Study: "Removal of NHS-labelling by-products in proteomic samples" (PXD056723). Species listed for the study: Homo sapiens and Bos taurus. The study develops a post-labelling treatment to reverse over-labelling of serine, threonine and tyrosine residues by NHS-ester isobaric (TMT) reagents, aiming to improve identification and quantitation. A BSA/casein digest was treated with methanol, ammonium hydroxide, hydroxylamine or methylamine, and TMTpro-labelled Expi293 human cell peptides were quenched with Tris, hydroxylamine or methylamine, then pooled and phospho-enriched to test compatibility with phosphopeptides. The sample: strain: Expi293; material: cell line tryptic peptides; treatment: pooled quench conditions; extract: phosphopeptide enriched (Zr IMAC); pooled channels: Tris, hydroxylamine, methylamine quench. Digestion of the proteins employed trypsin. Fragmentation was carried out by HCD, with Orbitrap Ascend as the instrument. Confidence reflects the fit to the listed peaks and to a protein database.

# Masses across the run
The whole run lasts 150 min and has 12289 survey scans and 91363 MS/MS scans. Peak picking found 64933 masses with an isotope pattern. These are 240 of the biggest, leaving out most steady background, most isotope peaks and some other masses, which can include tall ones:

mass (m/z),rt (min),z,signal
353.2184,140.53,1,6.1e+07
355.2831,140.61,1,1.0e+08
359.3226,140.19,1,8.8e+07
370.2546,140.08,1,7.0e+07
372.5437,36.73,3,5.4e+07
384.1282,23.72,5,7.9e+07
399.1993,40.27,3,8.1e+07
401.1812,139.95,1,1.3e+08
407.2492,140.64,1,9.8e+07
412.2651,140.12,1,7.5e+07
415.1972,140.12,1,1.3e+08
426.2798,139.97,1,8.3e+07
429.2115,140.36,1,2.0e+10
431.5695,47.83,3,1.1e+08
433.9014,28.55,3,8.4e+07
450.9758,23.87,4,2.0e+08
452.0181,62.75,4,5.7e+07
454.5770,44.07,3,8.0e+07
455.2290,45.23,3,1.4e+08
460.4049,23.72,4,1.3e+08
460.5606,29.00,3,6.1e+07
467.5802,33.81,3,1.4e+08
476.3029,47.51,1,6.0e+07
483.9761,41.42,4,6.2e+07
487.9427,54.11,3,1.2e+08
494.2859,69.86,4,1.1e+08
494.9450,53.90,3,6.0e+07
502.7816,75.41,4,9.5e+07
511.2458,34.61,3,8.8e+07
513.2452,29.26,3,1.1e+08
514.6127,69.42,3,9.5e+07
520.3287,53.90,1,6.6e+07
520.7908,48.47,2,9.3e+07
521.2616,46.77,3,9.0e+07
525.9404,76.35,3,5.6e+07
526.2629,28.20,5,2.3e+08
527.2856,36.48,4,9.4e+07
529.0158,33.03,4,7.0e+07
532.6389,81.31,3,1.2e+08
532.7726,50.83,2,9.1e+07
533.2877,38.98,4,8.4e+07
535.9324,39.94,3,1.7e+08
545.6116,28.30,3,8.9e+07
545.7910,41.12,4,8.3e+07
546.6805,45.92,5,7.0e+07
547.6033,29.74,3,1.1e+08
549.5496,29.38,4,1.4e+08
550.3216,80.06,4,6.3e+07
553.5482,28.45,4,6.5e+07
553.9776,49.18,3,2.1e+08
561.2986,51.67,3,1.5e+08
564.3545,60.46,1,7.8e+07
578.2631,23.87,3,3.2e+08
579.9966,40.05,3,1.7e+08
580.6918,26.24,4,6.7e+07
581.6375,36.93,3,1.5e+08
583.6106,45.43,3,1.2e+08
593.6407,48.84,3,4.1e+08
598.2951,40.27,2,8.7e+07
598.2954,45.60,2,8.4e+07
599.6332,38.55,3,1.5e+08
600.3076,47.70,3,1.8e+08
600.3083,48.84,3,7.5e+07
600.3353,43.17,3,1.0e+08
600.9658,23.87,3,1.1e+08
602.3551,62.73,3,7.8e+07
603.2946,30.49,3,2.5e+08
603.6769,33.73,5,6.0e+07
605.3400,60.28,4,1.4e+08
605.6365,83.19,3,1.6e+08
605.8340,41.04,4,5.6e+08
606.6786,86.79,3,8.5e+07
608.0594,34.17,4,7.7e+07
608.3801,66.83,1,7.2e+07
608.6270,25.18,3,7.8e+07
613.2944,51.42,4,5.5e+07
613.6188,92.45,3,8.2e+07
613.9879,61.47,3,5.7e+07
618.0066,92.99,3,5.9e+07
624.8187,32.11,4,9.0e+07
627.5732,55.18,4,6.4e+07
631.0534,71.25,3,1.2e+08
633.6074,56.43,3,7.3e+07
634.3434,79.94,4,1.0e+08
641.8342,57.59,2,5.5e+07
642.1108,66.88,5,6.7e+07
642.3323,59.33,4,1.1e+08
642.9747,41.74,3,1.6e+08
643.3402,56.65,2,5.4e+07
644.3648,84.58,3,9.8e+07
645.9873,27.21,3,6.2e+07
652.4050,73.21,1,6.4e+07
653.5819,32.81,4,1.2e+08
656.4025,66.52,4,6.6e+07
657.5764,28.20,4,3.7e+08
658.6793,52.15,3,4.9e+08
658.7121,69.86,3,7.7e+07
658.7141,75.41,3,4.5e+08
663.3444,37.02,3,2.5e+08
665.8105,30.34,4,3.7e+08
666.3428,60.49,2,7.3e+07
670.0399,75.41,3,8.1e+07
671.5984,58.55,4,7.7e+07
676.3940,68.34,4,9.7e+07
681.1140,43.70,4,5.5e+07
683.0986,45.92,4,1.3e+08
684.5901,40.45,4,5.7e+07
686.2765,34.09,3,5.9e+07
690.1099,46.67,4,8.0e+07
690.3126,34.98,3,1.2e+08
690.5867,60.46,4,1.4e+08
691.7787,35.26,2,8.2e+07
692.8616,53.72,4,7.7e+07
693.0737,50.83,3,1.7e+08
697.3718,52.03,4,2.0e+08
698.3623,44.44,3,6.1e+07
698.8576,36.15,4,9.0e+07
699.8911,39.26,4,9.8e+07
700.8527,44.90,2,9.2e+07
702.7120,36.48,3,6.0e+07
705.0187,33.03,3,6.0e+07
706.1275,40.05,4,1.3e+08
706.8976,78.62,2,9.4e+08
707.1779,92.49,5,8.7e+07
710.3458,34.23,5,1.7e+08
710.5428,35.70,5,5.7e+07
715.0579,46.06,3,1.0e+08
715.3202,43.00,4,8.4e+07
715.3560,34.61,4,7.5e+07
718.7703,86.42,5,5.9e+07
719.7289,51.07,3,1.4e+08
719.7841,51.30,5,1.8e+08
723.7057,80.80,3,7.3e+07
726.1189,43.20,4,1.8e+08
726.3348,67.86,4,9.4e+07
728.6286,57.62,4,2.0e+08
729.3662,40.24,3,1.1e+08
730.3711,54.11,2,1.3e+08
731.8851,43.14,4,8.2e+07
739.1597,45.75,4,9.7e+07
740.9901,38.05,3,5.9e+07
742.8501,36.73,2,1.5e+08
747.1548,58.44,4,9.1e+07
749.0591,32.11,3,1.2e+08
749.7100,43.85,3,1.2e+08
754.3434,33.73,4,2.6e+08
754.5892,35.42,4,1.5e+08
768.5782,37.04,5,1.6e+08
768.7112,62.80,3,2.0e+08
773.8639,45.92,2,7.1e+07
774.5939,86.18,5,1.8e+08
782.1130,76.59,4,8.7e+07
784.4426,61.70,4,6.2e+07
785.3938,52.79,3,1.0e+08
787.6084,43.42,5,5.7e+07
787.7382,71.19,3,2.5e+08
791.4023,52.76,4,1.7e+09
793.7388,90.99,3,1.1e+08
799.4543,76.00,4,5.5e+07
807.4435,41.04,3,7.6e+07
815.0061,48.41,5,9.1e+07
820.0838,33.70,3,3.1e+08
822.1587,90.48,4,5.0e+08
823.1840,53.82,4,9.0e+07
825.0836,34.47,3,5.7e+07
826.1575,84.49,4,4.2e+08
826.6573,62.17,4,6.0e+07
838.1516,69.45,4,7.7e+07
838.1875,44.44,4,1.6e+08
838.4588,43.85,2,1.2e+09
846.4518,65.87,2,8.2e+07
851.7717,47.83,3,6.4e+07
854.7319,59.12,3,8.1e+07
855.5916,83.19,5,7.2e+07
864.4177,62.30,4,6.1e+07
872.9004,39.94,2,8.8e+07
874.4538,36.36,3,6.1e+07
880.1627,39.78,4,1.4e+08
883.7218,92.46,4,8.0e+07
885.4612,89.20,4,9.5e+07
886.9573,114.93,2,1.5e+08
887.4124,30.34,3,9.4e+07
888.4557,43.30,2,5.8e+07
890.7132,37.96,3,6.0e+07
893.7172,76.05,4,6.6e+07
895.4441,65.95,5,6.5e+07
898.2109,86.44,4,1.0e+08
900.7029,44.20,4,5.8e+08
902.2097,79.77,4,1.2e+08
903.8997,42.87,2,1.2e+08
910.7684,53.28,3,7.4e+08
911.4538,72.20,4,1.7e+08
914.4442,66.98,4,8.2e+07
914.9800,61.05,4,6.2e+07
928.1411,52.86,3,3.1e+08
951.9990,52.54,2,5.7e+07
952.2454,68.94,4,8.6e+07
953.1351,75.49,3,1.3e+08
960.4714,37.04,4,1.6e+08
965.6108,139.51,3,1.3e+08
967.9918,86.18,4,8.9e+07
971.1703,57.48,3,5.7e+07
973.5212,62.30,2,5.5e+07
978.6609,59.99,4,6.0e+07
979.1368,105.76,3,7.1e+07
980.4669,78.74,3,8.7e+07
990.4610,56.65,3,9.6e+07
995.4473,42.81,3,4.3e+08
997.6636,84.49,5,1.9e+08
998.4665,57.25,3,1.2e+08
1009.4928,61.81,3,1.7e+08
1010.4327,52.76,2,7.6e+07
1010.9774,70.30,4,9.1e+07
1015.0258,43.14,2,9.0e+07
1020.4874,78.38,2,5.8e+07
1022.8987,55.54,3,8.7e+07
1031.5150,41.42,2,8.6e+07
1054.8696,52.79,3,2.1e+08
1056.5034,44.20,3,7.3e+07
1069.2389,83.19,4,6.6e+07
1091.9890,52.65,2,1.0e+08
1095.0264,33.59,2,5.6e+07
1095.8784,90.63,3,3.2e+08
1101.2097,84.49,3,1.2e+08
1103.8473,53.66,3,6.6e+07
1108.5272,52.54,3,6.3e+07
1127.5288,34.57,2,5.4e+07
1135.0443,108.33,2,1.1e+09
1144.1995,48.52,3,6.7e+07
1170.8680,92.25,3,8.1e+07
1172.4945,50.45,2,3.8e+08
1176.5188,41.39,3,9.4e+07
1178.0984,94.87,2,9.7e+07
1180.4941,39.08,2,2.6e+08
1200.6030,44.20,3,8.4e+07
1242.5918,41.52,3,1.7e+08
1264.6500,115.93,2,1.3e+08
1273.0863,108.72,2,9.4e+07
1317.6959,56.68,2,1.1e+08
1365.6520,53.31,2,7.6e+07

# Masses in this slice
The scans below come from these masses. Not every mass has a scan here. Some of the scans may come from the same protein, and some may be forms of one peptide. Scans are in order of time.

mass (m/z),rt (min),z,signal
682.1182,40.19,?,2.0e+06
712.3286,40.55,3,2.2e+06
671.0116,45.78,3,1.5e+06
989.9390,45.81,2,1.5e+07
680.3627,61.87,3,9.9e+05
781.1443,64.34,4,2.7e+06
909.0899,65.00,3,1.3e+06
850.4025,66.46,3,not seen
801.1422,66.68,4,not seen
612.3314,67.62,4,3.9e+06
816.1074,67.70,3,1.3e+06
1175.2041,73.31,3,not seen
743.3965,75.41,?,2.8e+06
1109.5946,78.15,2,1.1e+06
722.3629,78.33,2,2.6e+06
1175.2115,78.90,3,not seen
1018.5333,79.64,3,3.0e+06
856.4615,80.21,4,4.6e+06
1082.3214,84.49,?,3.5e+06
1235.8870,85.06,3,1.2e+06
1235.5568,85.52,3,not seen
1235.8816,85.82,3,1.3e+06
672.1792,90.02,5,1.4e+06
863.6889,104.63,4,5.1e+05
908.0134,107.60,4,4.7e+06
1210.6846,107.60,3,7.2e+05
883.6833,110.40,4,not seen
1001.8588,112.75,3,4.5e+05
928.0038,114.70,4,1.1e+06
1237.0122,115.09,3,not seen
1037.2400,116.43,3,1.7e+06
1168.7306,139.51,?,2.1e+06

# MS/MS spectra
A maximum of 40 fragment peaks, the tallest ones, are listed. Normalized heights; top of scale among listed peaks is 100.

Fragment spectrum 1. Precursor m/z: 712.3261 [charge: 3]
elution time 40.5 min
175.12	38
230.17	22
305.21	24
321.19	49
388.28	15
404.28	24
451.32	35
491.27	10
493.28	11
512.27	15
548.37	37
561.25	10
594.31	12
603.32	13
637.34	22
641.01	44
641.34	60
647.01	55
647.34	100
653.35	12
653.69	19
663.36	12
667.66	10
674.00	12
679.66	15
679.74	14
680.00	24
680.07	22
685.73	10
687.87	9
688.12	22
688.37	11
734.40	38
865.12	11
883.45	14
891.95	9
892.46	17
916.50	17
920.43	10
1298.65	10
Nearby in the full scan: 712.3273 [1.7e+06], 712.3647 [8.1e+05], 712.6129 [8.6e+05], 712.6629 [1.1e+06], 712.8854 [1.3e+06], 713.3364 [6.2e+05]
Annotation: 175.12 y1+ +R; 321.19 y6++; 561.25 y10++; 404.28 b1+ +(tmtpro)-V; 734.40 b4+ +TND; 512.27 y10-H3PO4++; 916.50 b6-H3PO4+; 305.21 whole tag
Best hit: (tmtpro)-VTNDIS(ph)PESS(ph)PGVGRR
How sure: fair
Other possibilities: (tmtpro)-VTNDIS(ph)PES(ph)SPGVGRR - speculative
Protein: Pericentriolar material 1 protein (PCM1, Q15154)

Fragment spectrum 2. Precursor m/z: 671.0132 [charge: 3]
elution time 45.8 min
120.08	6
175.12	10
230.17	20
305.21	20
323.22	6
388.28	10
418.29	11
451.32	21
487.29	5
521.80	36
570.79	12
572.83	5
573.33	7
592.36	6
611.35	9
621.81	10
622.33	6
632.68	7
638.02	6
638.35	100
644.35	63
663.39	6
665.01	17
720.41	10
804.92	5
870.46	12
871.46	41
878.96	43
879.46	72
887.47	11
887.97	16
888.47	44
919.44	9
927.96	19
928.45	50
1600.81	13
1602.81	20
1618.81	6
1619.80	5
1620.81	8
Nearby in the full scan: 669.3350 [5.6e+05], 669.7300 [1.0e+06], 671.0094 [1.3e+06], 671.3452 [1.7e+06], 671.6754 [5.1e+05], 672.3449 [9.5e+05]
Annotation: 451.32 y1+ +K(tmtpro); 611.35 y2+ +C(cam); 871.46 y4+ +PY; 418.29 b1+ +(tmtpro)-L; 592.36 b3+ +SS; 663.39 b4+ +A; 720.41 b5+ +G; 487.29 b7++ +PR; 570.79 b8++ +S(ph); 521.80 b8-H3PO4++; 638.35 parent-H3PO4+++; 665.01 parent-H2O+++; 305.21 whole tag
Best hit: (tmtpro)-LSSAGPRS(ph)PYC(cam)K(tmtpro)
How sure: firm
Protein: ATPase family AAA domain-containing protein 2 (ATAD2, Q6PL18)

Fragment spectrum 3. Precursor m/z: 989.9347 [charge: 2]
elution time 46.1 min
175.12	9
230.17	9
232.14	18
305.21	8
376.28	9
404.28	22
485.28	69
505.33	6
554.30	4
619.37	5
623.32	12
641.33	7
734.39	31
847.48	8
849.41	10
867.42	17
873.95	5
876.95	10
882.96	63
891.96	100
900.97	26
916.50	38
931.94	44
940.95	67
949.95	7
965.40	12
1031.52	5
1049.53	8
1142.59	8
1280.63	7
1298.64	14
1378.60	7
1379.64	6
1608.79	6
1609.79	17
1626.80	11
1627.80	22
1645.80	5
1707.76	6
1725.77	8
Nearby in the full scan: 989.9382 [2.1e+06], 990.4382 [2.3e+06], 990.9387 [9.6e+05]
Annotation: 175.12 y1+ +R; 232.14 y2+ +G; 485.28 y5+ +PGV; 965.40 y9+; 404.28 b1+ +(tmtpro)-V; 505.33 b2+ +T; 619.37 b3+ +N; 734.39 b4+ +D; 847.48 b5+ +I; 554.30 y6-H3PO4+; 641.33 y7-H3PO4+; 867.42 y9-H3PO4+; 916.50 b6-H3PO4+; 1142.59 b8-H3PO4+; 376.28 a1+; 940.95 parent-H3PO4++; 305.21 whole tag
Best hit: (tmtpro)-VTNDIS(ph)PESS(ph)PGVGR
How sure: firm
Protein: Pericentriolar material 1 protein (PCM1, Q15154)

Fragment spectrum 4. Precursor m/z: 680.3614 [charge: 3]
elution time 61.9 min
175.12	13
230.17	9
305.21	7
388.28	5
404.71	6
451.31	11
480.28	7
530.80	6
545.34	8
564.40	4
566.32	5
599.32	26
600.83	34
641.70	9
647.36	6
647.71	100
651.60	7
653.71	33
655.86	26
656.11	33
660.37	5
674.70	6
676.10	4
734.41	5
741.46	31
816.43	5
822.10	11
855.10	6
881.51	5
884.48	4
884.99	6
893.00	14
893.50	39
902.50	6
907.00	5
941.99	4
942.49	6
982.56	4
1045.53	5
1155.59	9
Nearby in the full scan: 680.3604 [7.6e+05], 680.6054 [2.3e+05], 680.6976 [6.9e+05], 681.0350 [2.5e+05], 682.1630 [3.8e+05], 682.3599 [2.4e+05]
Annotation: 175.12 y1+ +R; 545.34 y5+; 741.46 y7+ +PV; 480.28 b6++; 530.80 b7++ +T; 566.32 b8++ +A; 881.51 y9-H3PO4+; 982.56 y10-H3PO4+; 600.83 b9-H3PO4++; 734.41 b12-H3PO4++; 647.71 parent-H3PO4+++; 305.21 whole tag
Best hit: (tmtpro)-RQGLAETAS(ph)PVAVSLR
How sure: good
Protein: Pericentriolar material 1 protein (PCM1, Q15154)

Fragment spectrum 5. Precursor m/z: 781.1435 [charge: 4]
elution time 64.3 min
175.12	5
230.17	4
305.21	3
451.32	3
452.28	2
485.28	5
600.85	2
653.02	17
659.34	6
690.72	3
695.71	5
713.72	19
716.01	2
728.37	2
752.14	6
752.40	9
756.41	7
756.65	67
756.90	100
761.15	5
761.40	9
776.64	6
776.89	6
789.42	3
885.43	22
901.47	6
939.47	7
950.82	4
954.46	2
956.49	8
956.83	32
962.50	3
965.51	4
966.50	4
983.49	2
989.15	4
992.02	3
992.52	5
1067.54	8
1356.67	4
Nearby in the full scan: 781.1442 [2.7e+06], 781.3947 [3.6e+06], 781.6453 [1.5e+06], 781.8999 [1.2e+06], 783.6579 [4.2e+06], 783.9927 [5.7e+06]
Annotation: 175.12 y1+ +R; 485.28 y5+; 659.34 y7+ +SS; 885.43 y9+ +PE; 728.37 y17+++; 452.28 b1+ +(tmtpro)-F; 939.47 b6+; 653.02 b12+++; 690.72 b13+++ +I; 954.46 y10-H3PO4+; 1067.54 y11-H3PO4+; 756.65 parent-H3PO4++++; 776.64 parent-H2O++++; 776.89 parent-NH3++++; 305.21 whole tag; 756.90 parent-H3PO4++++ 13C
Best hit: (tmtpro)-FGVESDK(tmtpro)RVTNDIS(ph)PESSPGVGR
How sure: good
Protein: Pericentriolar material 1 protein (PCM1, Q15154)

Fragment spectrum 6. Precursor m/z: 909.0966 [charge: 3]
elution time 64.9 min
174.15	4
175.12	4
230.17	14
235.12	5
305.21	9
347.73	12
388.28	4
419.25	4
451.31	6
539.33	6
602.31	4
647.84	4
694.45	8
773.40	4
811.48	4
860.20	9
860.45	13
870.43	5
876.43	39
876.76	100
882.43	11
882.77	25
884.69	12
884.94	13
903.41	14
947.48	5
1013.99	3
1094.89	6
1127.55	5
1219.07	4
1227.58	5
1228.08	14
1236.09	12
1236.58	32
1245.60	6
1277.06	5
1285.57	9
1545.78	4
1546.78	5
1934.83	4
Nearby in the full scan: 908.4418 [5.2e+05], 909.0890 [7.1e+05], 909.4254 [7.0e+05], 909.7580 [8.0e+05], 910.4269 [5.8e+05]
Annotation: 451.31 y1+ +K(tmtpro); 694.45 y3+ +SR; 347.73 y3++; 647.84 y8++; 419.25 b1+ +(tmtpro)-N; 602.31 b3-H3PO4+; 876.43 parent-H3PO4+++; 903.41 parent-NH3+++; 305.21 whole tag; 876.76 parent-H3PO4+++ 13C
Best hit: (tmtpro)-NNS(ph)NTC(cam)NIENELEDSRK(tmtpro)
How sure: fair
Other possibilities: (tmtpro)-NNSNT(ph)C(cam)NIENELEDSRK(tmtpro) - speculative
Protein: ATPase family AAA domain-containing protein 2 (ATAD2, Q6PL18)

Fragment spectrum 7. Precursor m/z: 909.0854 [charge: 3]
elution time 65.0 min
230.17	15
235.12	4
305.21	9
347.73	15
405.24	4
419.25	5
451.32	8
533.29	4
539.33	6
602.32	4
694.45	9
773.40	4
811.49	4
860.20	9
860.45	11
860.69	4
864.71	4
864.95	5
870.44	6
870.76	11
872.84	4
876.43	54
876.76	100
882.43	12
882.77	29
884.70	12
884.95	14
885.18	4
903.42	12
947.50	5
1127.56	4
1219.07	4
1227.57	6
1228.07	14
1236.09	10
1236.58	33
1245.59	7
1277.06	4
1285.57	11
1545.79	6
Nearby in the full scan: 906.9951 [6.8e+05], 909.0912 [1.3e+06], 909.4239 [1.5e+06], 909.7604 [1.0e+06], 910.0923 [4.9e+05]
Annotation: 451.32 y1+ +K(tmtpro); 694.45 y3+ +SR; 347.73 y3++; 405.24 y4++ +D; 419.25 b1+ +(tmtpro)-N; 533.29 b2+ +N; 602.32 b3-H3PO4+; 876.43 parent-H3PO4+++; 903.42 parent-NH3+++; 305.21 whole tag; 876.76 parent-H3PO4+++ 13C
Best hit: (tmtpro)-NNS(ph)NTC(cam)NIENELEDSRK(tmtpro)
How sure: fair
Other possibilities: (tmtpro)-NNSNT(ph)C(cam)NIENELEDSRK(tmtpro) - speculative
Protein: ATPase family AAA domain-containing protein 2 (ATAD2, Q6PL18)

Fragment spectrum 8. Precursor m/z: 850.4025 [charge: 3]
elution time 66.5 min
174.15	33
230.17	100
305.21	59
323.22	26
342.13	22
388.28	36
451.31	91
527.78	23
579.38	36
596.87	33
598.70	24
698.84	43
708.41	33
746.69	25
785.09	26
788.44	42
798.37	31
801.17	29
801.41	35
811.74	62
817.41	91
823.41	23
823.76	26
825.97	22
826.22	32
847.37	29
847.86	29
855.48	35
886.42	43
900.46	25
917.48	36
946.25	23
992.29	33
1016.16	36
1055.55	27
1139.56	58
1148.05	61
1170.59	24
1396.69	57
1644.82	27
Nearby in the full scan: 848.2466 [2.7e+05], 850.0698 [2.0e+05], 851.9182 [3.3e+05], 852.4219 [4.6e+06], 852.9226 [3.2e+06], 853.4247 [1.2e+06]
Annotation: 451.31 y1+ +K(tmtpro); 579.38 y2+ +Q; 708.41 y3+ +E; 855.48 y4+ +F; 1055.55 y6+ +AE; 1170.59 y7+ +D; 1396.69 y9+ +PE; 698.84 y9++; 886.42 b5+; 847.37 b12++; 788.44 b5-H3PO4+; 917.48 b6-H3PO4+; 527.78 b7-H3PO4++; 798.37 b12-H3PO4++; 817.41 parent-H3PO4+++; 342.13 int(PED); 305.21 whole tag
Best hit: (tmtpro)-SS(ph)LVDEHPEDAEFEQK(tmtpro) via the M+1 peak
How sure: tentative
Other possibilities: (tmtpro)-S(ph)SLVDEHPEDAEFEQK(tmtpro) via the M+1 peak - tentative
Protein: Pericentriolar material 1 protein (PCM1, Q15154)

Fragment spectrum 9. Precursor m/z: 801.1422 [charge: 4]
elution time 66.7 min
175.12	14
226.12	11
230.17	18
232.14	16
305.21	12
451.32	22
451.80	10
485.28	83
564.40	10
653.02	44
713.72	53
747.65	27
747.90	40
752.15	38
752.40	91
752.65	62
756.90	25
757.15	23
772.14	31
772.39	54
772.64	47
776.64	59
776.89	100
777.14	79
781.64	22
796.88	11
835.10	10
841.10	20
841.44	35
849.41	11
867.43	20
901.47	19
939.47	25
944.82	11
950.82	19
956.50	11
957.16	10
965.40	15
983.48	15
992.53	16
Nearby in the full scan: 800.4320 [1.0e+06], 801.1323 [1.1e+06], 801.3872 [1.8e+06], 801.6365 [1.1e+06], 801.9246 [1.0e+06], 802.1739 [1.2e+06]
Compared with scan 5, the neutral mass is about 79.99 Da heavier. Shared peaks include that scan's b6+, b12+++, y1+ and y5+.
Annotation: 175.12 y1+ +R; 232.14 y2+ +G; 485.28 y5+ +PGV; 965.40 y9+; 939.47 b6+; 653.02 b12+++; 867.43 y9-H3PO4+; 776.64 parent-H3PO4++++; 796.88 parent-NH3++++; 305.21 whole tag; 776.89 parent-H3PO4++++ 13C; 777.14 parent-H3PO4++++ 13C2
Best hit: (tmtpro)-FGVESDK(tmtpro)RVTNDIS(ph)PESS(ph)PGVGR
How sure: fair
Other possibilities: (tmtpro)-FGVESDK(tmtpro)RVTNDIS(ph)PES(ph)SPGVGR - speculative
Protein: Pericentriolar material 1 protein (PCM1, Q15154)

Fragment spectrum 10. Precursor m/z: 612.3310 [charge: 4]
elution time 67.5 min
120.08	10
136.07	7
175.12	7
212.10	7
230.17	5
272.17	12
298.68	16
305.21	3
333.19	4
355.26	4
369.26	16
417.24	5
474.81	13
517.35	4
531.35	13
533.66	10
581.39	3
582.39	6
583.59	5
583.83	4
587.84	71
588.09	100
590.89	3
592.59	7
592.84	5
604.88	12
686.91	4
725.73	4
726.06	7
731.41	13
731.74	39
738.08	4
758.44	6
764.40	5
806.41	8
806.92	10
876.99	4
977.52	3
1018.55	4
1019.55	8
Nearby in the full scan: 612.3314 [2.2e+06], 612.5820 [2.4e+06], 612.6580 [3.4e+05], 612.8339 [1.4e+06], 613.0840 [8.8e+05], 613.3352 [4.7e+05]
Annotation: 175.12 y1+ +R; 272.17 y2+ +P; 298.68 y5++ +PAR; 369.26 b1++ +(tmtpro)-K(tmtpro); 474.81 b3++ +PN; 531.35 b4++ +I; 604.88 b5++ +F; 758.44 b8++ +YSG; 333.19 y6-H3PO4++; 417.24 y8-H3PO4++; 977.52 y10-H3PO4+; 806.41 y15-H3PO4++; 876.99 b11-H3PO4++; 587.84 parent-H3PO4++++; 212.10 int(PN); 120.08 Imm-F; 136.07 Imm-Y; 305.21 whole tag; 588.09 parent-H3PO4++++ 13C; 806.92 y15-H3PO4++ 13C
Best hit: (tmtpro)-K(tmtpro)PNIFYSGPAS(ph)PARPR
How sure: firm
Protein: ATPase family AAA domain-containing protein 2 (ATAD2, Q6PL18)

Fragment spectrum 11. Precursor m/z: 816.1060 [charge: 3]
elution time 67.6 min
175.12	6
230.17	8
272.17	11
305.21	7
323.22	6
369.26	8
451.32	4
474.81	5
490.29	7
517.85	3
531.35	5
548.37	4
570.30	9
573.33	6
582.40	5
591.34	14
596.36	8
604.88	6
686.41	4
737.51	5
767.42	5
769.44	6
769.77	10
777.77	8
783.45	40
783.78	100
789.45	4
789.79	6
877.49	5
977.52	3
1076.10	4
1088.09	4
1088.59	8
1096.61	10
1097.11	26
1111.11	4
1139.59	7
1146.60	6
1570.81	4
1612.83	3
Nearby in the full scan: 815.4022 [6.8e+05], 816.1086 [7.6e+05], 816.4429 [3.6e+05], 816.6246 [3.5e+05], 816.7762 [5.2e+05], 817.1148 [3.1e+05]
The same neutral mass as scan 10, at another charge and at about the same time. Recurring here: that scan's b1++, b3++, b4++, b5++, y1+ and y2+.
Annotation: 175.12 y1+ +R; 272.17 y2+ +P; 596.36 y5+ +PAR; 737.51 b1+ +(tmtpro)-K(tmtpro); 369.26 b1++; 474.81 b3++ +PN; 531.35 b4++ +I; 604.88 b5++ +F; 686.41 b6++ +Y; 977.52 y10-H3PO4+; 783.45 parent-H3PO4+++; 305.21 whole tag; 783.78 parent-H3PO4+++ 13C
Best hit: (tmtpro)-K(tmtpro)PNIFYSGPAS(ph)PARPR
How sure: good
Other possibilities: (tmtpro)-K(tmtpro)PNIFYS(ph)GPASPARPR - speculative
Protein: ATPase family AAA domain-containing protein 2 (ATAD2, Q6PL18)

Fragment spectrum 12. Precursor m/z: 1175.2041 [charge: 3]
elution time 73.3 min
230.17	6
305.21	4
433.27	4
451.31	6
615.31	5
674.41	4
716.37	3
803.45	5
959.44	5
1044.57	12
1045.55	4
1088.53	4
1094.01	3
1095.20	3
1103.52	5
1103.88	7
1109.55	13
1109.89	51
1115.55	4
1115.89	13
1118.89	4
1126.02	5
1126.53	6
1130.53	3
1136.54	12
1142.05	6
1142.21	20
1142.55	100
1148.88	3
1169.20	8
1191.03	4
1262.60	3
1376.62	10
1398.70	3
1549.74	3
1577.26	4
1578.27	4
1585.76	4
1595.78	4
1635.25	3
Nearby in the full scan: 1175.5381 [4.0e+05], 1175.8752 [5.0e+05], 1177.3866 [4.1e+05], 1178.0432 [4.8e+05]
Annotation: 615.31 y5+; 716.37 y6+ +T; 1103.52 y9+ +NLC(cam); 1376.62 y12+ +GSE; 1191.03 y21++; 433.27 b1+ +(tmtpro)-Q; 674.41 b4+ +GLA; 803.45 b5+ +E; 1142.55 b8+ +TAS(ph); 1595.78 b13+; 1142.05 y21-H3PO4++; 1044.57 b8-H3PO4+; 1094.01 b18-NH3++; 1142.21 parent-H3PO4+++; 1169.20 parent-NH3+++; 305.21 whole tag
Best hit: (tmtpro)-QGLAETAS(ph)PVAVSLRS(ph)DGSENLC(cam)TPQQSR via the M+1 peak
How sure: tentative
Other possibilities: (tmtpro)-QGLAETAS(ph)PVAVS(ph)LRSDGSENLC(cam)TPQQSR via the M+1 peak - speculative; (tmtpro)-QGLAET(ph)ASPVAVSLRS(ph)DGSENLC(cam)TPQQSR via the M+1 peak - speculative
Protein: Pericentriolar material 1 protein (PCM1, Q15154)

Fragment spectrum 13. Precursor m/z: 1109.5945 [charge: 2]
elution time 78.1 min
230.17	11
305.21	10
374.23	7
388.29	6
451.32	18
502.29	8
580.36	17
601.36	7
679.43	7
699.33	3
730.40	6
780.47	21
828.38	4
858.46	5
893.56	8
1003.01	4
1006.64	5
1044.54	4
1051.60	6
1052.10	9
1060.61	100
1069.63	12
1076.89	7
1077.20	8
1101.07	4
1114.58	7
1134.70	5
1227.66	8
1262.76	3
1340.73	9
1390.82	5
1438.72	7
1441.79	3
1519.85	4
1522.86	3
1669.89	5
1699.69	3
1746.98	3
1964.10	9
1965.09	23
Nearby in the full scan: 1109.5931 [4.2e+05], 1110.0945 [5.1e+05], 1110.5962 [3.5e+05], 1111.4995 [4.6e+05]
Annotation: 451.32 y1+ +K(tmtpro); 580.36 y2+ +E; 679.43 y3+ +V; 780.47 y4+ +T; 893.56 y5+ +I; 1006.64 y6+ +L; 1134.70 y7+ +Q; 1262.76 y8+ +Q; 1390.82 y9+ +Q; 1519.85 y10+ +E; 1746.98 y12+ +QV; 699.33 b3+ +(tmtpro)-S(ph)QV; 828.38 b4+ +E; 1438.72 b9+; 502.29 b2-H3PO4+; 601.36 b3-H3PO4+; 730.40 b4-H3PO4+; 858.46 b5-H3PO4+; 1114.58 b7-H3PO4+; 1227.66 b8-H3PO4+; 1340.73 b9-H3PO4+; 1441.79 b10-H3PO4+; 1669.89 b12-H3PO4+; 1060.61 parent-H3PO4++; 1101.07 parent-NH3++; 305.21 whole tag
Best hit: (tmtpro)-S(ph)QVEQQQLITVEK(tmtpro)
How sure: firm
Protein: ATPase family AAA domain-containing protein 2 (ATAD2, Q6PL18)

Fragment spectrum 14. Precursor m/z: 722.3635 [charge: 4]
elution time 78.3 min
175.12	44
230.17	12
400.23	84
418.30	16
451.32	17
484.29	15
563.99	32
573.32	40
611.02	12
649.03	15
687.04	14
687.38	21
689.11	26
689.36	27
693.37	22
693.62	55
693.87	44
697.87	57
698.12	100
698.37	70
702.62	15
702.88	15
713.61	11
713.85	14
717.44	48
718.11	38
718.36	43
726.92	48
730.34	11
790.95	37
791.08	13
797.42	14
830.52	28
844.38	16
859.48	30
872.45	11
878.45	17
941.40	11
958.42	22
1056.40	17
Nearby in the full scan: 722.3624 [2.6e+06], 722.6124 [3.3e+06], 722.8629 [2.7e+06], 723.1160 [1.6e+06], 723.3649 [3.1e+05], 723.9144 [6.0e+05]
Annotation: 175.12 y1+ +R; 400.23 y3+ +PQ; 1056.40 y9+; 418.30 b1+ +(tmtpro)-L; 717.44 b4+ +LGE; 830.52 b5+ +L; 484.29 b6++ +H; 726.92 b10++; 790.95 b11++ +Q; 859.48 b12++ +H; 573.32 b12+++; 611.02 b13+++ +L; 649.03 b14+++ +N; 687.04 b15+++ +N; 730.34 y7-H3PO4+; 844.38 y8-H3PO4+; 958.42 y9-H3PO4+; 697.87 parent-H3PO4++++; 718.11 parent-NH3++++; 687.38 b15+++ 13C; 698.12 parent-H3PO4++++ 13C; 698.37 parent-H3PO4++++ 13C2; 718.36 parent-NH3++++ 13C
Best hit: (tmtpro)-LLGELHTLRDQHLNNSSSS(ph)PQR
How sure: fair
Other possibilities: (tmtpro)-LLGELHTLRDQHLNNSSS(ph)SPQR - speculative; (tmtpro)-LLGELHTLRDQHLNNSS(ph)SSPQR - speculative; (tmtpro)-LLGELHTLRDQHLNNS(ph)SSSPQR - speculative
Protein: Pericentriolar material 1 protein (PCM1, Q15154)

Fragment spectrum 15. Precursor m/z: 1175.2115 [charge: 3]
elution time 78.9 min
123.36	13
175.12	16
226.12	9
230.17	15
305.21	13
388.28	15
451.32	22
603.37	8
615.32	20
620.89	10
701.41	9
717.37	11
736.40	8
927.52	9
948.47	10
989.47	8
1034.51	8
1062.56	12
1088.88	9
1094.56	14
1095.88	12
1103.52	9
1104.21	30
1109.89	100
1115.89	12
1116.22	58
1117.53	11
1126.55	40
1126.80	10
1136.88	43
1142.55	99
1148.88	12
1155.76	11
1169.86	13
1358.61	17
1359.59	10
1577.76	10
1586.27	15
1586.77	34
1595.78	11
Annotation: 175.12 y1+ +R; 615.32 y5+; 989.47 y8+ +LC(cam)T; 1103.52 y9+ +N; 603.37 b3+ +(tmtpro)-QGL; 1595.78 b13+; 1358.61 y12-H3PO4+; 1577.76 b13-H2O+; 927.52 b16-H3PO4++; 305.21 whole tag
Best hit: (tmtpro)-QGLAETAS(ph)PVAVSLRSDGS(ph)ENLC(cam)TPQQSR via the M+1 peak
How sure: speculative
Other possibilities: (tmtpro)-QGLAET(ph)ASPVAVSLRSDGS(ph)ENLC(cam)TPQQSR via the M+1 peak - speculative; (tmtpro)-QGLAETASPVAVS(ph)LRSDGS(ph)ENLC(cam)TPQQSR via the M+1 peak - speculative; (tmtpro)-QGLAETASPVAVSLRS(ph)DGS(ph)ENLC(cam)TPQQSR via the M+1 peak - speculative
Protein: Pericentriolar material 1 protein (PCM1, Q15154), if the peptide is right

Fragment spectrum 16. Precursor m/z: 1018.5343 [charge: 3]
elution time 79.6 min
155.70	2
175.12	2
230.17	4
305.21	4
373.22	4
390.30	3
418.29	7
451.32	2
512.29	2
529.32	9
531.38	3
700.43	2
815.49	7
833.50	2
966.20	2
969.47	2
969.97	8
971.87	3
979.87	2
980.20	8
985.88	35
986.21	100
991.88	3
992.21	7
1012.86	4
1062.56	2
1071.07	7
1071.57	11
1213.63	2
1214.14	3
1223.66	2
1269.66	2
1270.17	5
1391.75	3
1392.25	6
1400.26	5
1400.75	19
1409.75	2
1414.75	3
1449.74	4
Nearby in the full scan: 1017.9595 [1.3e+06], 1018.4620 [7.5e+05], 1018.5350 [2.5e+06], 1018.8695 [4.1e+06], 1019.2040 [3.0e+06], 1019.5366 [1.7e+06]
Annotation: 175.12 y1+ +R; 373.22 y3+ +PT; 529.32 y4+ +R; 700.43 y9++; 1071.07 y15++; 418.29 b1+ +(tmtpro)-I; 531.38 b2+ +L; 512.29 y4-NH3+; 1062.56 y15-NH3++; 1269.66 y20-H3PO4++; 815.49 b6-H3PO4+; 1214.14 b17-H3PO4++; 390.30 a1+; 985.88 parent-H3PO4+++; 1012.86 parent-NH3+++; 305.21 whole tag; 986.21 parent-H3PO4+++ 13C; 1071.57 y15++ 13C; 1270.17 y20-H3PO4++ 13C
Best hit: (tmtpro)-ILGSAS(ph)PEEEQEK(tmtpro)PILDRPTR
How sure: fair
Other possibilities: (tmtpro)-ILGS(ph)ASPEEEQEK(tmtpro)PILDRPTR - speculative
Protein: SUZ RNA-binding domain-containing (SZRD1, Q7Z422)

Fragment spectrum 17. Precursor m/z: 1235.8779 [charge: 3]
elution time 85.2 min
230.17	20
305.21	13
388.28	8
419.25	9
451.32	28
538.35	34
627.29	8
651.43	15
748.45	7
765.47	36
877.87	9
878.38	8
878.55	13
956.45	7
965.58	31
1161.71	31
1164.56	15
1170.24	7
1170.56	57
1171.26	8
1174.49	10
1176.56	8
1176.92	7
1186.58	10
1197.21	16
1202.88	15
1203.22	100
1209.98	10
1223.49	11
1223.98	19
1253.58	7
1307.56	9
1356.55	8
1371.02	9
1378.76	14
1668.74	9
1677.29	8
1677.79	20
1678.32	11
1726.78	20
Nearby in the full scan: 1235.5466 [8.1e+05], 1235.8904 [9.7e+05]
Annotation: 451.32 y1+ +K(tmtpro); 538.35 y2+ +S; 651.43 y3+ +L; 765.47 y4+ +N; 878.55 y5+ +I; 965.58 y6+ +S; 1161.71 y8+ +PV; 1378.76 y10+ +GC(cam); 419.25 b1+ +(tmtpro)-N; 956.45 b5+; 748.45 y4-NH3+; 1253.58 b8-H3PO4+; 627.29 b8-H3PO4++; 877.87 b12-H3PO4++; 1223.49 b18-H3PO4++; 1202.88 parent-H3PO4+++; 305.21 whole tag; 1203.22 parent-H3PO4+++ 13C; 1223.98 b18-H3PO4++ 13C
Best hit: (tmtpro)-NVRS(ph)DIS(ph)DQEEDEESEGC(cam)PVSINLSK(tmtpro) via the M+1 peak
How sure: good
Protein: Pericentriolar material 1 protein (PCM1, Q15154)

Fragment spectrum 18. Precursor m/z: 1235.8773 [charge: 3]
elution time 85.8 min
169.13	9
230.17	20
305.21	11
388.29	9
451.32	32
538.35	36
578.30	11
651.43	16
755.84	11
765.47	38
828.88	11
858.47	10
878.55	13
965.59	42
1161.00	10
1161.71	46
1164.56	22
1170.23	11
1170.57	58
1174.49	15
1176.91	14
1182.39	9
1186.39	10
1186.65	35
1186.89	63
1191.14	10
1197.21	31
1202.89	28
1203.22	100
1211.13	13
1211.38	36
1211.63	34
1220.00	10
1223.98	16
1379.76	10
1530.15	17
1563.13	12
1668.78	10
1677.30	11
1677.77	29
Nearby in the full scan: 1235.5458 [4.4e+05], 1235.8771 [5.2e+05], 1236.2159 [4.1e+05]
Annotation: 451.32 y1+ +K(tmtpro); 538.35 y2+ +S; 651.43 y3+ +L; 765.47 y4+ +N; 878.55 y5+ +I; 965.59 y6+ +S; 1161.71 y8+ +PV; 858.47 b5-H3PO4+; 755.84 b10-H3PO4++; 1202.89 parent-H3PO4+++; 305.21 whole tag; 1203.22 parent-H3PO4+++ 13C
Best hit: (tmtpro)-NVRS(ph)DIS(ph)DQEEDEESEGC(cam)PVSINLSK(tmtpro) via the M+1 peak
How sure: fair
Other possibilities: (tmtpro)-NVRS(ph)DISDQEEDEES(ph)EGC(cam)PVSINLSK(tmtpro) via the M+1 peak - speculative
Protein: Pericentriolar material 1 protein (PCM1, Q15154)

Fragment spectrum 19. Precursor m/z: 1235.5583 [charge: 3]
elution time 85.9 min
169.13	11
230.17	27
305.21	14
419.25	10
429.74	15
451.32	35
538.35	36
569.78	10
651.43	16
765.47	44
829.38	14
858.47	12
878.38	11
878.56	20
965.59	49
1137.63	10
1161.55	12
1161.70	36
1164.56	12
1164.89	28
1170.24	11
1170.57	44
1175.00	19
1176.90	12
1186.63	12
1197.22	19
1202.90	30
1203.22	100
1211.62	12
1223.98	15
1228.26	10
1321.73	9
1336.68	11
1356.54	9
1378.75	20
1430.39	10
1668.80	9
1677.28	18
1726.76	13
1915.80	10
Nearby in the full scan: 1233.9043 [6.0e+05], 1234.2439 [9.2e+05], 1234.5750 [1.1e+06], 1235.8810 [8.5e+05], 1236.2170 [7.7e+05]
Annotation: 451.32 y1+ +K(tmtpro); 538.35 y2+ +S; 651.43 y3+ +L; 765.47 y4+ +N; 878.56 y5+ +I; 965.59 y6+ +S; 1161.70 y8+ +PV; 1321.73 y9+ +C(cam); 1378.75 y10+ +G; 419.25 b1+ +(tmtpro)-N; 858.47 b5-H3PO4+; 429.74 b5-H3PO4++; 569.78 b7-H3PO4++; 1202.90 parent-H3PO4+++; 305.21 whole tag; 1203.22 parent-H3PO4+++ 13C
Best hit: (tmtpro)-NVRS(ph)DIS(ph)DQEEDEESEGC(cam)PVSINLSK(tmtpro)
How sure: fair
Other possibilities: (tmtpro)-NVRS(ph)DISDQEEDEES(ph)EGC(cam)PVSINLSK(tmtpro) - speculative
Protein: Pericentriolar material 1 protein (PCM1, Q15154)

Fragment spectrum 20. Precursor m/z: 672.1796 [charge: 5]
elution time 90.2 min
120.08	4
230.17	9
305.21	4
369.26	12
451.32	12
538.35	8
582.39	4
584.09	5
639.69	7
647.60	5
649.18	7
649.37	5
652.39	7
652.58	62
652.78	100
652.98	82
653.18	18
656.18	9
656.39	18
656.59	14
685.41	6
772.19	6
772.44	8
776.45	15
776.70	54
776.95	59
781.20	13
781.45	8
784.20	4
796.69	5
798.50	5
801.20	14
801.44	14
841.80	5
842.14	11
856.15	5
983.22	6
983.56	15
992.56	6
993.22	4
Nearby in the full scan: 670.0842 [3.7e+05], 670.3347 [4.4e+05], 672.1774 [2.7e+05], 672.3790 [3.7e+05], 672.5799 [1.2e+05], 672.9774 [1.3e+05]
Annotation: 451.32 y1+ +K(tmtpro); 538.35 y2+ +S; 685.41 y3+ +F; 798.50 y4+ +L; 369.26 b1++ +(tmtpro)-K(tmtpro); 652.58 parent-H3PO4^5; 120.08 Imm-F; 305.21 whole tag; 652.78 parent-H3PO4^5 13C; 652.98 parent-H3PO4^5 13C2; 653.18 parent-H3PO4^5 13C3
Best hit: (tmtpro)-K(tmtpro)PSAS(ph)ERLPDEK(tmtpro)VELFSK(tmtpro)
How sure: tentative
Other possibilities: (tmtpro)-K(tmtpro)PS(ph)ASERLPDEK(tmtpro)VELFSK(tmtpro) - tentative
Protein: Pericentriolar material 1 protein (PCM1, Q15154)

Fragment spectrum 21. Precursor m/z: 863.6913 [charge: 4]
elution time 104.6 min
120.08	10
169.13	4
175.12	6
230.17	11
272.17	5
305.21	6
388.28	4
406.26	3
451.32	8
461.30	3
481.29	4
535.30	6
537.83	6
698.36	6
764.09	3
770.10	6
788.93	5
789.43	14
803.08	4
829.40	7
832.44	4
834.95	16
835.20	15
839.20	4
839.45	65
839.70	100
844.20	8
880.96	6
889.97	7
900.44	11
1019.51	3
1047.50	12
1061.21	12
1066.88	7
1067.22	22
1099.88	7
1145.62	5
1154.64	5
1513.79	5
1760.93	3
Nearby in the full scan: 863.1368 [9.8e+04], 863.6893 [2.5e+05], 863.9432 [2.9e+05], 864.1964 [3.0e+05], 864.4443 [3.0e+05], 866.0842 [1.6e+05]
Annotation: 175.12 y1+ +R; 272.17 y2+ +P; 481.29 y6++; 537.83 y7++ +I; 406.26 b1+ +(tmtpro)-T; 535.30 b2+ +E; 698.36 b3+ +Y; 829.40 b4+ +M; 900.44 b5+ +A; 1047.50 b6+ +F; 788.93 b8++ +PK(tmtpro); 1019.51 a6+; 839.20 parent-H3PO4++++; 120.08 Imm-F; 305.21 whole tag
Best hit: (tmtpro)-TEYMAFPK(tmtpro)PFES(ph)SSSIGAEK(tmtpro)PR
How sure: speculative
Other possibilities: (tmtpro)-TEYMAFPK(tmtpro)PFESSSS(ph)IGAEK(tmtpro)PR - speculative; (tmtpro)-TEYMAFPK(tmtpro)PFESS(ph)SSIGAEK(tmtpro)PR - speculative; (tmtpro)-TEYMAFPK(tmtpro)PFESSS(ph)SIGAEK(tmtpro)PR - speculative
Protein: Pericentriolar material 1 protein (PCM1, Q15154)

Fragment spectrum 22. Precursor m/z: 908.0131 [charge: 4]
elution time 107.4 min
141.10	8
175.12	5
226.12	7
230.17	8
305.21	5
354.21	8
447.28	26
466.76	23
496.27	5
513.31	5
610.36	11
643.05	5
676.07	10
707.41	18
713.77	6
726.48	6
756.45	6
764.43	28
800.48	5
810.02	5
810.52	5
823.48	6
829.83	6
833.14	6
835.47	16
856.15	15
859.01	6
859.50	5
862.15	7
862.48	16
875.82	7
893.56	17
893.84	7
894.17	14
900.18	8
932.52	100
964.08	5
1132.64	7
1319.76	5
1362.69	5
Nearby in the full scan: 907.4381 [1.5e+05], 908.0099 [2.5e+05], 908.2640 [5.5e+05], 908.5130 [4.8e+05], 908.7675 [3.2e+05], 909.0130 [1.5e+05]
Annotation: 175.12 y1+ +R; 513.31 y4+ +PQI; 610.36 y5+ +P; 707.41 y6+ +P; 354.21 y6++; 764.43 y7+ +G; 835.47 y8+ +A; 932.52 y9+ +P; 466.76 y9++; 1132.64 y11+ +SL; 1362.69 y13+ +DD; 1319.76 y22++; 496.27 b3++ +(tmtpro)-SK(tmtpro)S(ph); 859.01 b7++; 964.08 b9++ +PI; 643.05 b9+++; 676.07 b10+++ +V; 713.77 b11+++ +I; 756.45 b12+++ +Q; 833.14 b14+++ +DD; 862.15 b15+++ +S; 893.56 b3-H3PO4+; 447.28 b3-H3PO4++; 810.02 b7-H3PO4++; 226.12 int(PQ); 726.48 int(PPK(tmtpro)V); 305.21 whole tag; 862.48 b15+++ 13C
Best hit: (tmtpro)-SK(tmtpro)S(ph)PPK(tmtpro)VPIVIQDDSLPAGPPPQIR
How sure: good
Other possibilities: (tmtpro)-S(ph)K(tmtpro)SPPK(tmtpro)VPIVIQDDSLPAGPPPQIR - speculative
Protein: SUZ RNA-binding domain-containing (SZRD1, Q7Z422)

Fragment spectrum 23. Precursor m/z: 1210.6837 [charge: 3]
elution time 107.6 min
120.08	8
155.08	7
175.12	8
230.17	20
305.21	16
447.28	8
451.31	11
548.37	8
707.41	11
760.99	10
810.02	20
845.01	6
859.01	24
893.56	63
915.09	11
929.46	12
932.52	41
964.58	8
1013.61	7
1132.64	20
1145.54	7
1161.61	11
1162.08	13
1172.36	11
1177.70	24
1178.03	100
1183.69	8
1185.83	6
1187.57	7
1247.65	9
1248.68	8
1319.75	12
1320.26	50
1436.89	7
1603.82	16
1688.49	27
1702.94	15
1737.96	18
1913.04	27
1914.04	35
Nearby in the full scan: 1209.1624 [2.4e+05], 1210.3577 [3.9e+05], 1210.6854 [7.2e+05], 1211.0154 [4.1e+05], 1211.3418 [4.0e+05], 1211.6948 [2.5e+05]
Annotation: 175.12 y1+ +R; 707.41 y6+; 932.52 y9+ +PAG; 1132.64 y11+ +SL; 1247.65 y12+ +D; 1603.82 y15+ +IQD; 1913.04 y18+ +PIV; 1319.75 y22++; 859.01 b7++; 1013.61 b10++ +PIV; 893.56 b3-H3PO4+; 447.28 b3-H3PO4++; 810.02 b7-H3PO4++; 915.09 b9-H3PO4++; 1177.70 parent-H3PO4+++; 155.08 int(GP); 305.21 whole tag; 1178.03 parent-H3PO4+++ 13C; 1320.26 y22++ 13C; 1914.04 y18+ 13C
Best hit: (tmtpro)-SK(tmtpro)S(ph)PPK(tmtpro)VPIVIQDDSLPAGPPPQIR via the M+1 peak
How sure: good
Other possibilities: (tmtpro)-S(ph)K(tmtpro)SPPK(tmtpro)VPIVIQDDSLPAGPPPQIR via the M+1 peak - speculative
Protein: SUZ RNA-binding domain-containing (SZRD1, Q7Z422)

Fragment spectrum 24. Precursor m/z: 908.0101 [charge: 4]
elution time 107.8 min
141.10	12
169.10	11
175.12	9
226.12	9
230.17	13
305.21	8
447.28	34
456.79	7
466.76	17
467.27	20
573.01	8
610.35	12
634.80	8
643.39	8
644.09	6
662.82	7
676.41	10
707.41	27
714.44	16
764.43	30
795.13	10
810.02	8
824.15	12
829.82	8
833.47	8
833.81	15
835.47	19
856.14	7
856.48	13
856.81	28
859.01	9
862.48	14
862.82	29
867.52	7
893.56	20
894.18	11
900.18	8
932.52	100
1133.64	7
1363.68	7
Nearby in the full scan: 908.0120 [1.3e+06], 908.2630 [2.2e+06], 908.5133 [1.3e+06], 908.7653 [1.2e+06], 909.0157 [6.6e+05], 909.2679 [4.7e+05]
Same precursor as scan 22 and at about the same time. The peaks in common include scan 22's b7++, y1+, y6+, y7+, y8+, y9+ and y9++.
Annotation: 175.12 y1+ +R; 707.41 y6+; 764.43 y7+ +G; 835.47 y8+ +A; 932.52 y9+ +P; 466.76 y9++; 859.01 b7++; 573.01 b7+++; 893.56 b3-H3PO4+; 447.28 b3-H3PO4++; 810.02 b7-H3PO4++; 141.10 int(PA-CO); 169.10 int(PA); 226.12 int(PQ); 305.21 whole tag; 467.27 y9++ 13C
Best hit: (tmtpro)-SK(tmtpro)S(ph)PPK(tmtpro)VPIVIQDDSLPAGPPPQIR
How sure: fair
Other possibilities: (tmtpro)-S(ph)K(tmtpro)SPPK(tmtpro)VPIVIQDDSLPAGPPPQIR - speculative
Protein: SUZ RNA-binding domain-containing (SZRD1, Q7Z422)

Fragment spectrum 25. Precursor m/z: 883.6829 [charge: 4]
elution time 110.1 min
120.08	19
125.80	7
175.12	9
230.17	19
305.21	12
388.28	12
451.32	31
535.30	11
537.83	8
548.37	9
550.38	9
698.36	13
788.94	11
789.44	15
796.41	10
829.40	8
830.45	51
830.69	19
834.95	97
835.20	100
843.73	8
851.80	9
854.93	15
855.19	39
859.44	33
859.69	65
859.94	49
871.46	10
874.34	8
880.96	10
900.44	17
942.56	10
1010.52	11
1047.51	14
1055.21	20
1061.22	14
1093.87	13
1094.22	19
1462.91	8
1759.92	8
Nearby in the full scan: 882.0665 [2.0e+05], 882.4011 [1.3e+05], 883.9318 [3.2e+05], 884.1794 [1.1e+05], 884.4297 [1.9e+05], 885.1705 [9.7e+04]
Annotation: 175.12 y1+ +R; 537.83 y7++; 535.30 b2+ +(tmtpro)-TE; 698.36 b3+ +Y; 829.40 b4+ +M; 900.44 b5+ +A; 1047.51 b6+ +F; 788.94 b8++ +PK(tmtpro); 120.08 Imm-F; 305.21 whole tag; 789.44 b8++ 13C
Best hit: (tmtpro)-TEYMAFPK(tmtpro)PFES(ph)SSS(ph)IGAEK(tmtpro)PR
How sure: speculative
Other possibilities: (tmtpro)-TEYMAFPK(tmtpro)PFES(ph)S(ph)SSIGAEK(tmtpro)PR - speculative; (tmtpro)-TEYMAFPK(tmtpro)PFES(ph)SS(ph)SIGAEK(tmtpro)PR - speculative; (tmtpro)-TEYMAFPK(tmtpro)PFESS(ph)SS(ph)IGAEK(tmtpro)PR - speculative
Protein: Pericentriolar material 1 protein (PCM1, Q15154), if the peptide is right

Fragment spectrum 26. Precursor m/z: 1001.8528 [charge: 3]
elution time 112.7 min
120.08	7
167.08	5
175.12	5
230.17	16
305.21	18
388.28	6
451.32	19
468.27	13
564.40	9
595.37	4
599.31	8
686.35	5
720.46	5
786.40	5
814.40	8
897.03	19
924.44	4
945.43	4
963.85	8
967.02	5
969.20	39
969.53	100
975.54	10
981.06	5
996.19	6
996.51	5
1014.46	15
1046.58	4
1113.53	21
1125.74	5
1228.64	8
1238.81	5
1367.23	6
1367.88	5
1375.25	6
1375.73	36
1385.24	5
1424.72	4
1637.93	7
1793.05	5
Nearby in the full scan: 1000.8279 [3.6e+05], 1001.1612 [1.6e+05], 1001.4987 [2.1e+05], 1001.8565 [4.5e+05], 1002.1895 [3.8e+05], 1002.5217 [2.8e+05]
Annotation: 451.32 y1+ +K(tmtpro); 564.40 y2+ +L; 1125.74 y4+ +EK(tmtpro); 1238.81 y5+ +L; 1793.05 y10+; 897.03 y10++; 468.27 b1+ +(tmtpro)-Y; 599.31 b2+ +M; 686.35 b3+ +S; 814.40 b4+ +Q; 945.43 b5+ +M; 1014.46 b6-H3PO4+; 1113.53 b7-H3PO4+; 786.40 a4+; 969.20 parent-H3PO4+++; 305.21 whole tag; 969.53 parent-H3PO4+++ 13C
Best hit: (tmtpro)-YMSQMS(ph)VPEQAELEK(tmtpro)LK(tmtpro)
How sure: firm
Protein: Pericentriolar material 1 protein (PCM1, Q15154)

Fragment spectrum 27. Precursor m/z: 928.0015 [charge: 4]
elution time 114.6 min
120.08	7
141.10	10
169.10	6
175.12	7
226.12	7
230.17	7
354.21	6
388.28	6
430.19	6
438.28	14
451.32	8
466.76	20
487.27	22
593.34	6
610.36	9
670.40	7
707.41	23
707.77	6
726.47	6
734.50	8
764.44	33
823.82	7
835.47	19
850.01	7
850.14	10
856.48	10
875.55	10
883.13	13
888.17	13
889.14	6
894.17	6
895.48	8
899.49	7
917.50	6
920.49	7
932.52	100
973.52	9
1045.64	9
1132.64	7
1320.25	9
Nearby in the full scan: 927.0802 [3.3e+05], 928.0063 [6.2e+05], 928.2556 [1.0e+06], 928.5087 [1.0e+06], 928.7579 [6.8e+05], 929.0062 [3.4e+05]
Compared with scan 22, this peptide measures about 79.95 Da heavier. Shared peaks include that scan's y5+, y6+, y6++, y7+, y8+, y9+, y9++ and y11+.
Annotation: 175.12 y1+ +R; 610.36 y5+; 707.41 y6+ +P; 354.21 y6++; 764.44 y7+ +G; 835.47 y8+ +A; 932.52 y9+ +P; 466.76 y9++; 1132.64 y11+ +SL; 593.34 y5-NH3+; 899.49 y17-H2O++; 487.27 b3-H3PO4++; 850.01 b7-H3PO4++; 141.10 int(PA-CO); 169.10 int(PA); 226.12 int(PQ); 726.47 int(PPK(tmtpro)V)
Best hit: (tmtpro)-S(ph)K(tmtpro)S(ph)PPK(tmtpro)VPIVIQDDSLPAGPPPQIR
How sure: good
Protein: SUZ RNA-binding domain-containing (SZRD1, Q7Z422)

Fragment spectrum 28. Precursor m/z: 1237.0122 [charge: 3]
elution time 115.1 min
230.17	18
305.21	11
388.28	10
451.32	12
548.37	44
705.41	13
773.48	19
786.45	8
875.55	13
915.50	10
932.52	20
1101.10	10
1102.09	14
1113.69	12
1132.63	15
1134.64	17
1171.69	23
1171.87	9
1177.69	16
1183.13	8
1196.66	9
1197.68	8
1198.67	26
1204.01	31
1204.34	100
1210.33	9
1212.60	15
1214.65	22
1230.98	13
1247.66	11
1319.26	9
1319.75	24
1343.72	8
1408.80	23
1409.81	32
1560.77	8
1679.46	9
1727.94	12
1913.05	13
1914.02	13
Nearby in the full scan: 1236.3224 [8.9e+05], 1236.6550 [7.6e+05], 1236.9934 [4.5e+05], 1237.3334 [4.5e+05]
Against scan 22, the neutral mass is about 79.99 Da heavier. The peaks in common include that scan's y9+, y11+ and y22++.
Annotation: 932.52 y9+; 1132.63 y11+ +SL; 1247.66 y12+ +D; 1319.75 y22++; 915.50 y9-NH3+; 1204.34 parent-H3PO4+++; 305.21 whole tag
Best hit: (tmtpro)-S(ph)K(tmtpro)S(ph)PPK(tmtpro)VPIVIQDDSLPAGPPPQIR
How sure: tentative
Protein: SUZ RNA-binding domain-containing (SZRD1, Q7Z422), if the peptide is right

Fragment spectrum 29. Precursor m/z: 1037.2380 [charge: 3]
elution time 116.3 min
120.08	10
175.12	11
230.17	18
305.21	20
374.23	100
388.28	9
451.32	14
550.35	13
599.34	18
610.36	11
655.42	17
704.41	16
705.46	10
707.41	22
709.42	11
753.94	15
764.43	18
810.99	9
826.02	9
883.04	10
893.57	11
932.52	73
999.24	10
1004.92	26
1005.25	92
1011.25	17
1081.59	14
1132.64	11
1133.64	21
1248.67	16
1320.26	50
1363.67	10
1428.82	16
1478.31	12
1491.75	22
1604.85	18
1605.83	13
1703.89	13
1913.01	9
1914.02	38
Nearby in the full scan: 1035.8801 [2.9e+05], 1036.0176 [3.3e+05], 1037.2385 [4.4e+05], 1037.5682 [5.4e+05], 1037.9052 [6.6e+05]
Relative to scan 22, this peptide measures about 519.33 Da lighter. Recurring here: that scan's y1+, y5+, y6+, y7+, y9+ and y11+. Moved by the same mass, divided by the ion's charge: that scan's b7++ to 599.34 (b5++ here), b9++ to 704.41 (b7++ here).
Annotation: 175.12 y1+ +R; 610.36 y5+; 707.41 y6+ +P; 764.43 y7+ +G; 932.52 y9+ +PA; 1132.64 y11+ +SL; 599.34 b5++; 704.41 b7++ +PI; 753.94 b8++ +V; 1081.59 b4-NH3+; 550.35 b5-H3PO4++; 655.42 b7-H3PO4++; 883.04 b11-H3PO4++; 305.21 whole tag
Best hit: (tmtpro)-S(ph)PPK(tmtpro)VPIVIQDDSLPAGPPPQIR
How sure: good
Protein: SUZ RNA-binding domain-containing (SZRD1, Q7Z422)

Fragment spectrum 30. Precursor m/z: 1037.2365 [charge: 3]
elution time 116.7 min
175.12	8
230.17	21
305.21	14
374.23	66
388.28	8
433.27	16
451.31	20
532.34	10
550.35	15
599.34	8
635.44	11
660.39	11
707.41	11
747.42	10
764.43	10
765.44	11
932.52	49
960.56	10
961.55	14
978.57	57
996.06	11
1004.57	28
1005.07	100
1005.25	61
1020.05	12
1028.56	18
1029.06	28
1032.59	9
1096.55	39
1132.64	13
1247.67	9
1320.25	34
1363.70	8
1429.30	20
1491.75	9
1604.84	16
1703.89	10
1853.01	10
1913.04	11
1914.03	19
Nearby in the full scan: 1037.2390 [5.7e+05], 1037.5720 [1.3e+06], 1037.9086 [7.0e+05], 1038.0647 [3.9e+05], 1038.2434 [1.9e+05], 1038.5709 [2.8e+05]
The same precursor as scan 29 and at about the same time. The peaks in common include that scan's b5++, y1+, y6+, y7+, y9+ and y11+.
Annotation: 175.12 y1+ +R; 707.41 y6+; 764.43 y7+ +G; 932.52 y9+ +PA; 1132.64 y11+ +SL; 1247.67 y12+ +D; 1913.04 y18+; 599.34 b5++; 550.35 b5-H3PO4++; 1004.57 parent-H3PO4+++; 305.21 whole tag; 1914.03 y18+ 13C
Best hit: (tmtpro)-S(ph)PPK(tmtpro)VPIVIQDDSLPAGPPPQIR
How sure: good
Protein: SUZ RNA-binding domain-containing (SZRD1, Q7Z422)

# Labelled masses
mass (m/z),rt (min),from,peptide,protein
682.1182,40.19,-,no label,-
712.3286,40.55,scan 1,(tmtpro)-VTNDIS(ph)PESS(ph)PGVGRR (site uncertain),PCM1
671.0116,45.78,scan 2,(tmtpro)-LSSAGPRS(ph)PYC(cam)K(tmtpro),ATAD2
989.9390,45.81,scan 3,(tmtpro)-VTNDIS(ph)PESS(ph)PGVGR,PCM1
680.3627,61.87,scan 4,(tmtpro)-RQGLAETAS(ph)PVAVSLR,PCM1
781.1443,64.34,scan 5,(tmtpro)-FGVESDK(tmtpro)RVTNDIS(ph)PESSPGVGR,PCM1
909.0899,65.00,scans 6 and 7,(tmtpro)-NNS(ph)NTC(cam)NIENELEDSRK(tmtpro) (site uncertain),ATAD2
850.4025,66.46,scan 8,(tmtpro)-SS(ph)LVDEHPEDAEFEQK(tmtpro) via the M+1 peak (site uncertain),PCM1
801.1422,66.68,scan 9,(tmtpro)-FGVESDK(tmtpro)RVTNDIS(ph)PESS(ph)PGVGR (site uncertain),PCM1
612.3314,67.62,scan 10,(tmtpro)-K(tmtpro)PNIFYSGPAS(ph)PARPR,ATAD2
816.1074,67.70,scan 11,(tmtpro)-K(tmtpro)PNIFYSGPAS(ph)PARPR (site uncertain),ATAD2
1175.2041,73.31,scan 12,(tmtpro)-QGLAETAS(ph)PVAVSLRS(ph)DGSENLC(cam)TPQQSR via the M+1 peak (site uncertain),PCM1
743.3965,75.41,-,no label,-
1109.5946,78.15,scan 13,(tmtpro)-S(ph)QVEQQQLITVEK(tmtpro),ATAD2
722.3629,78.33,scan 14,(tmtpro)-LLGELHTLRDQHLNNSSSS(ph)PQR (site uncertain),PCM1
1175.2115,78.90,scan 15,(tmtpro)-QGLAETAS(ph)PVAVSLRSDGS(ph)ENLC(cam)TPQQSR via the M+1 peak (only a guess),"PCM1, if the peptide is right"
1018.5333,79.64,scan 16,(tmtpro)-ILGSAS(ph)PEEEQEK(tmtpro)PILDRPTR (site uncertain),SZRD1
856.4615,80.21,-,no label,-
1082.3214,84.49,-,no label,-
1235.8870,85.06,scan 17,(tmtpro)-NVRS(ph)DIS(ph)DQEEDEESEGC(cam)PVSINLSK(tmtpro) via the M+1 peak,PCM1
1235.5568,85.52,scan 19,(tmtpro)-NVRS(ph)DIS(ph)DQEEDEESEGC(cam)PVSINLSK(tmtpro) (site uncertain),PCM1
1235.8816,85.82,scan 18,(tmtpro)-NVRS(ph)DIS(ph)DQEEDEESEGC(cam)PVSINLSK(tmtpro) via the M+1 peak (site uncertain),PCM1
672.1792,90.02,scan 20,(tmtpro)-K(tmtpro)PSAS(ph)ERLPDEK(tmtpro)VELFSK(tmtpro) (site uncertain),PCM1
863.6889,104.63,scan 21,(tmtpro)-TEYMAFPK(tmtpro)PFES(ph)SSSIGAEK(tmtpro)PR (site uncertain),PCM1
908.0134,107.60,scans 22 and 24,(tmtpro)-SK(tmtpro)S(ph)PPK(tmtpro)VPIVIQDDSLPAGPPPQIR (site uncertain),SZRD1
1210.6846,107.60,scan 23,(tmtpro)-SK(tmtpro)S(ph)PPK(tmtpro)VPIVIQDDSLPAGPPPQIR via the M+1 peak (site uncertain),SZRD1
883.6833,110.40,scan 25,(tmtpro)-TEYMAFPK(tmtpro)PFES(ph)SSS(ph)IGAEK(tmtpro)PR (only a guess),"PCM1, if the peptide is right"
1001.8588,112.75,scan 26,(tmtpro)-YMSQMS(ph)VPEQAELEK(tmtpro)LK(tmtpro),PCM1
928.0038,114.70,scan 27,(tmtpro)-S(ph)K(tmtpro)S(ph)PPK(tmtpro)VPIVIQDDSLPAGPPPQIR,SZRD1
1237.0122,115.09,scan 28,(tmtpro)-S(ph)K(tmtpro)S(ph)PPK(tmtpro)VPIVIQDDSLPAGPPPQIR (uncertain),"SZRD1, if the peptide is right"
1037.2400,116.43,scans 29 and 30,(tmtpro)-S(ph)PPK(tmtpro)VPIVIQDDSLPAGPPPQIR,SZRD1
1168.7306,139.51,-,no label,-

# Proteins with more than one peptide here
- Scans 1, 3, 4, 5, 8, 9, 12, 14, 17, 18, 19, 20, 21 and 26: 11 peptides of Pericentriolar material 1 protein (PCM1, Q15154). These scans cover residues 52-75, 88-104, 382-399, 413-434, 643-658, 853-882, 1174-1195 and 1762-1787 of its 2024 residues. Scans 15 and 25 may belong here too.
- Scans 2, 6, 7, 10, 11 and 13: 4 peptides of ATPase family AAA domain-containing protein 2 (ATAD2, Q6PL18). These scans cover residues 317-332, 335-346, 1241-1257 and 1302-1314 of its 1390 residues.
- Scans 16, 22, 23, 24, 27, 29 and 30: 3 peptides of SUZ RNA-binding domain-containing (SZRD1, Q7Z422). These scans cover residues 37-61 and 102-122 of its 152 residues. Scan 28 may belong here too.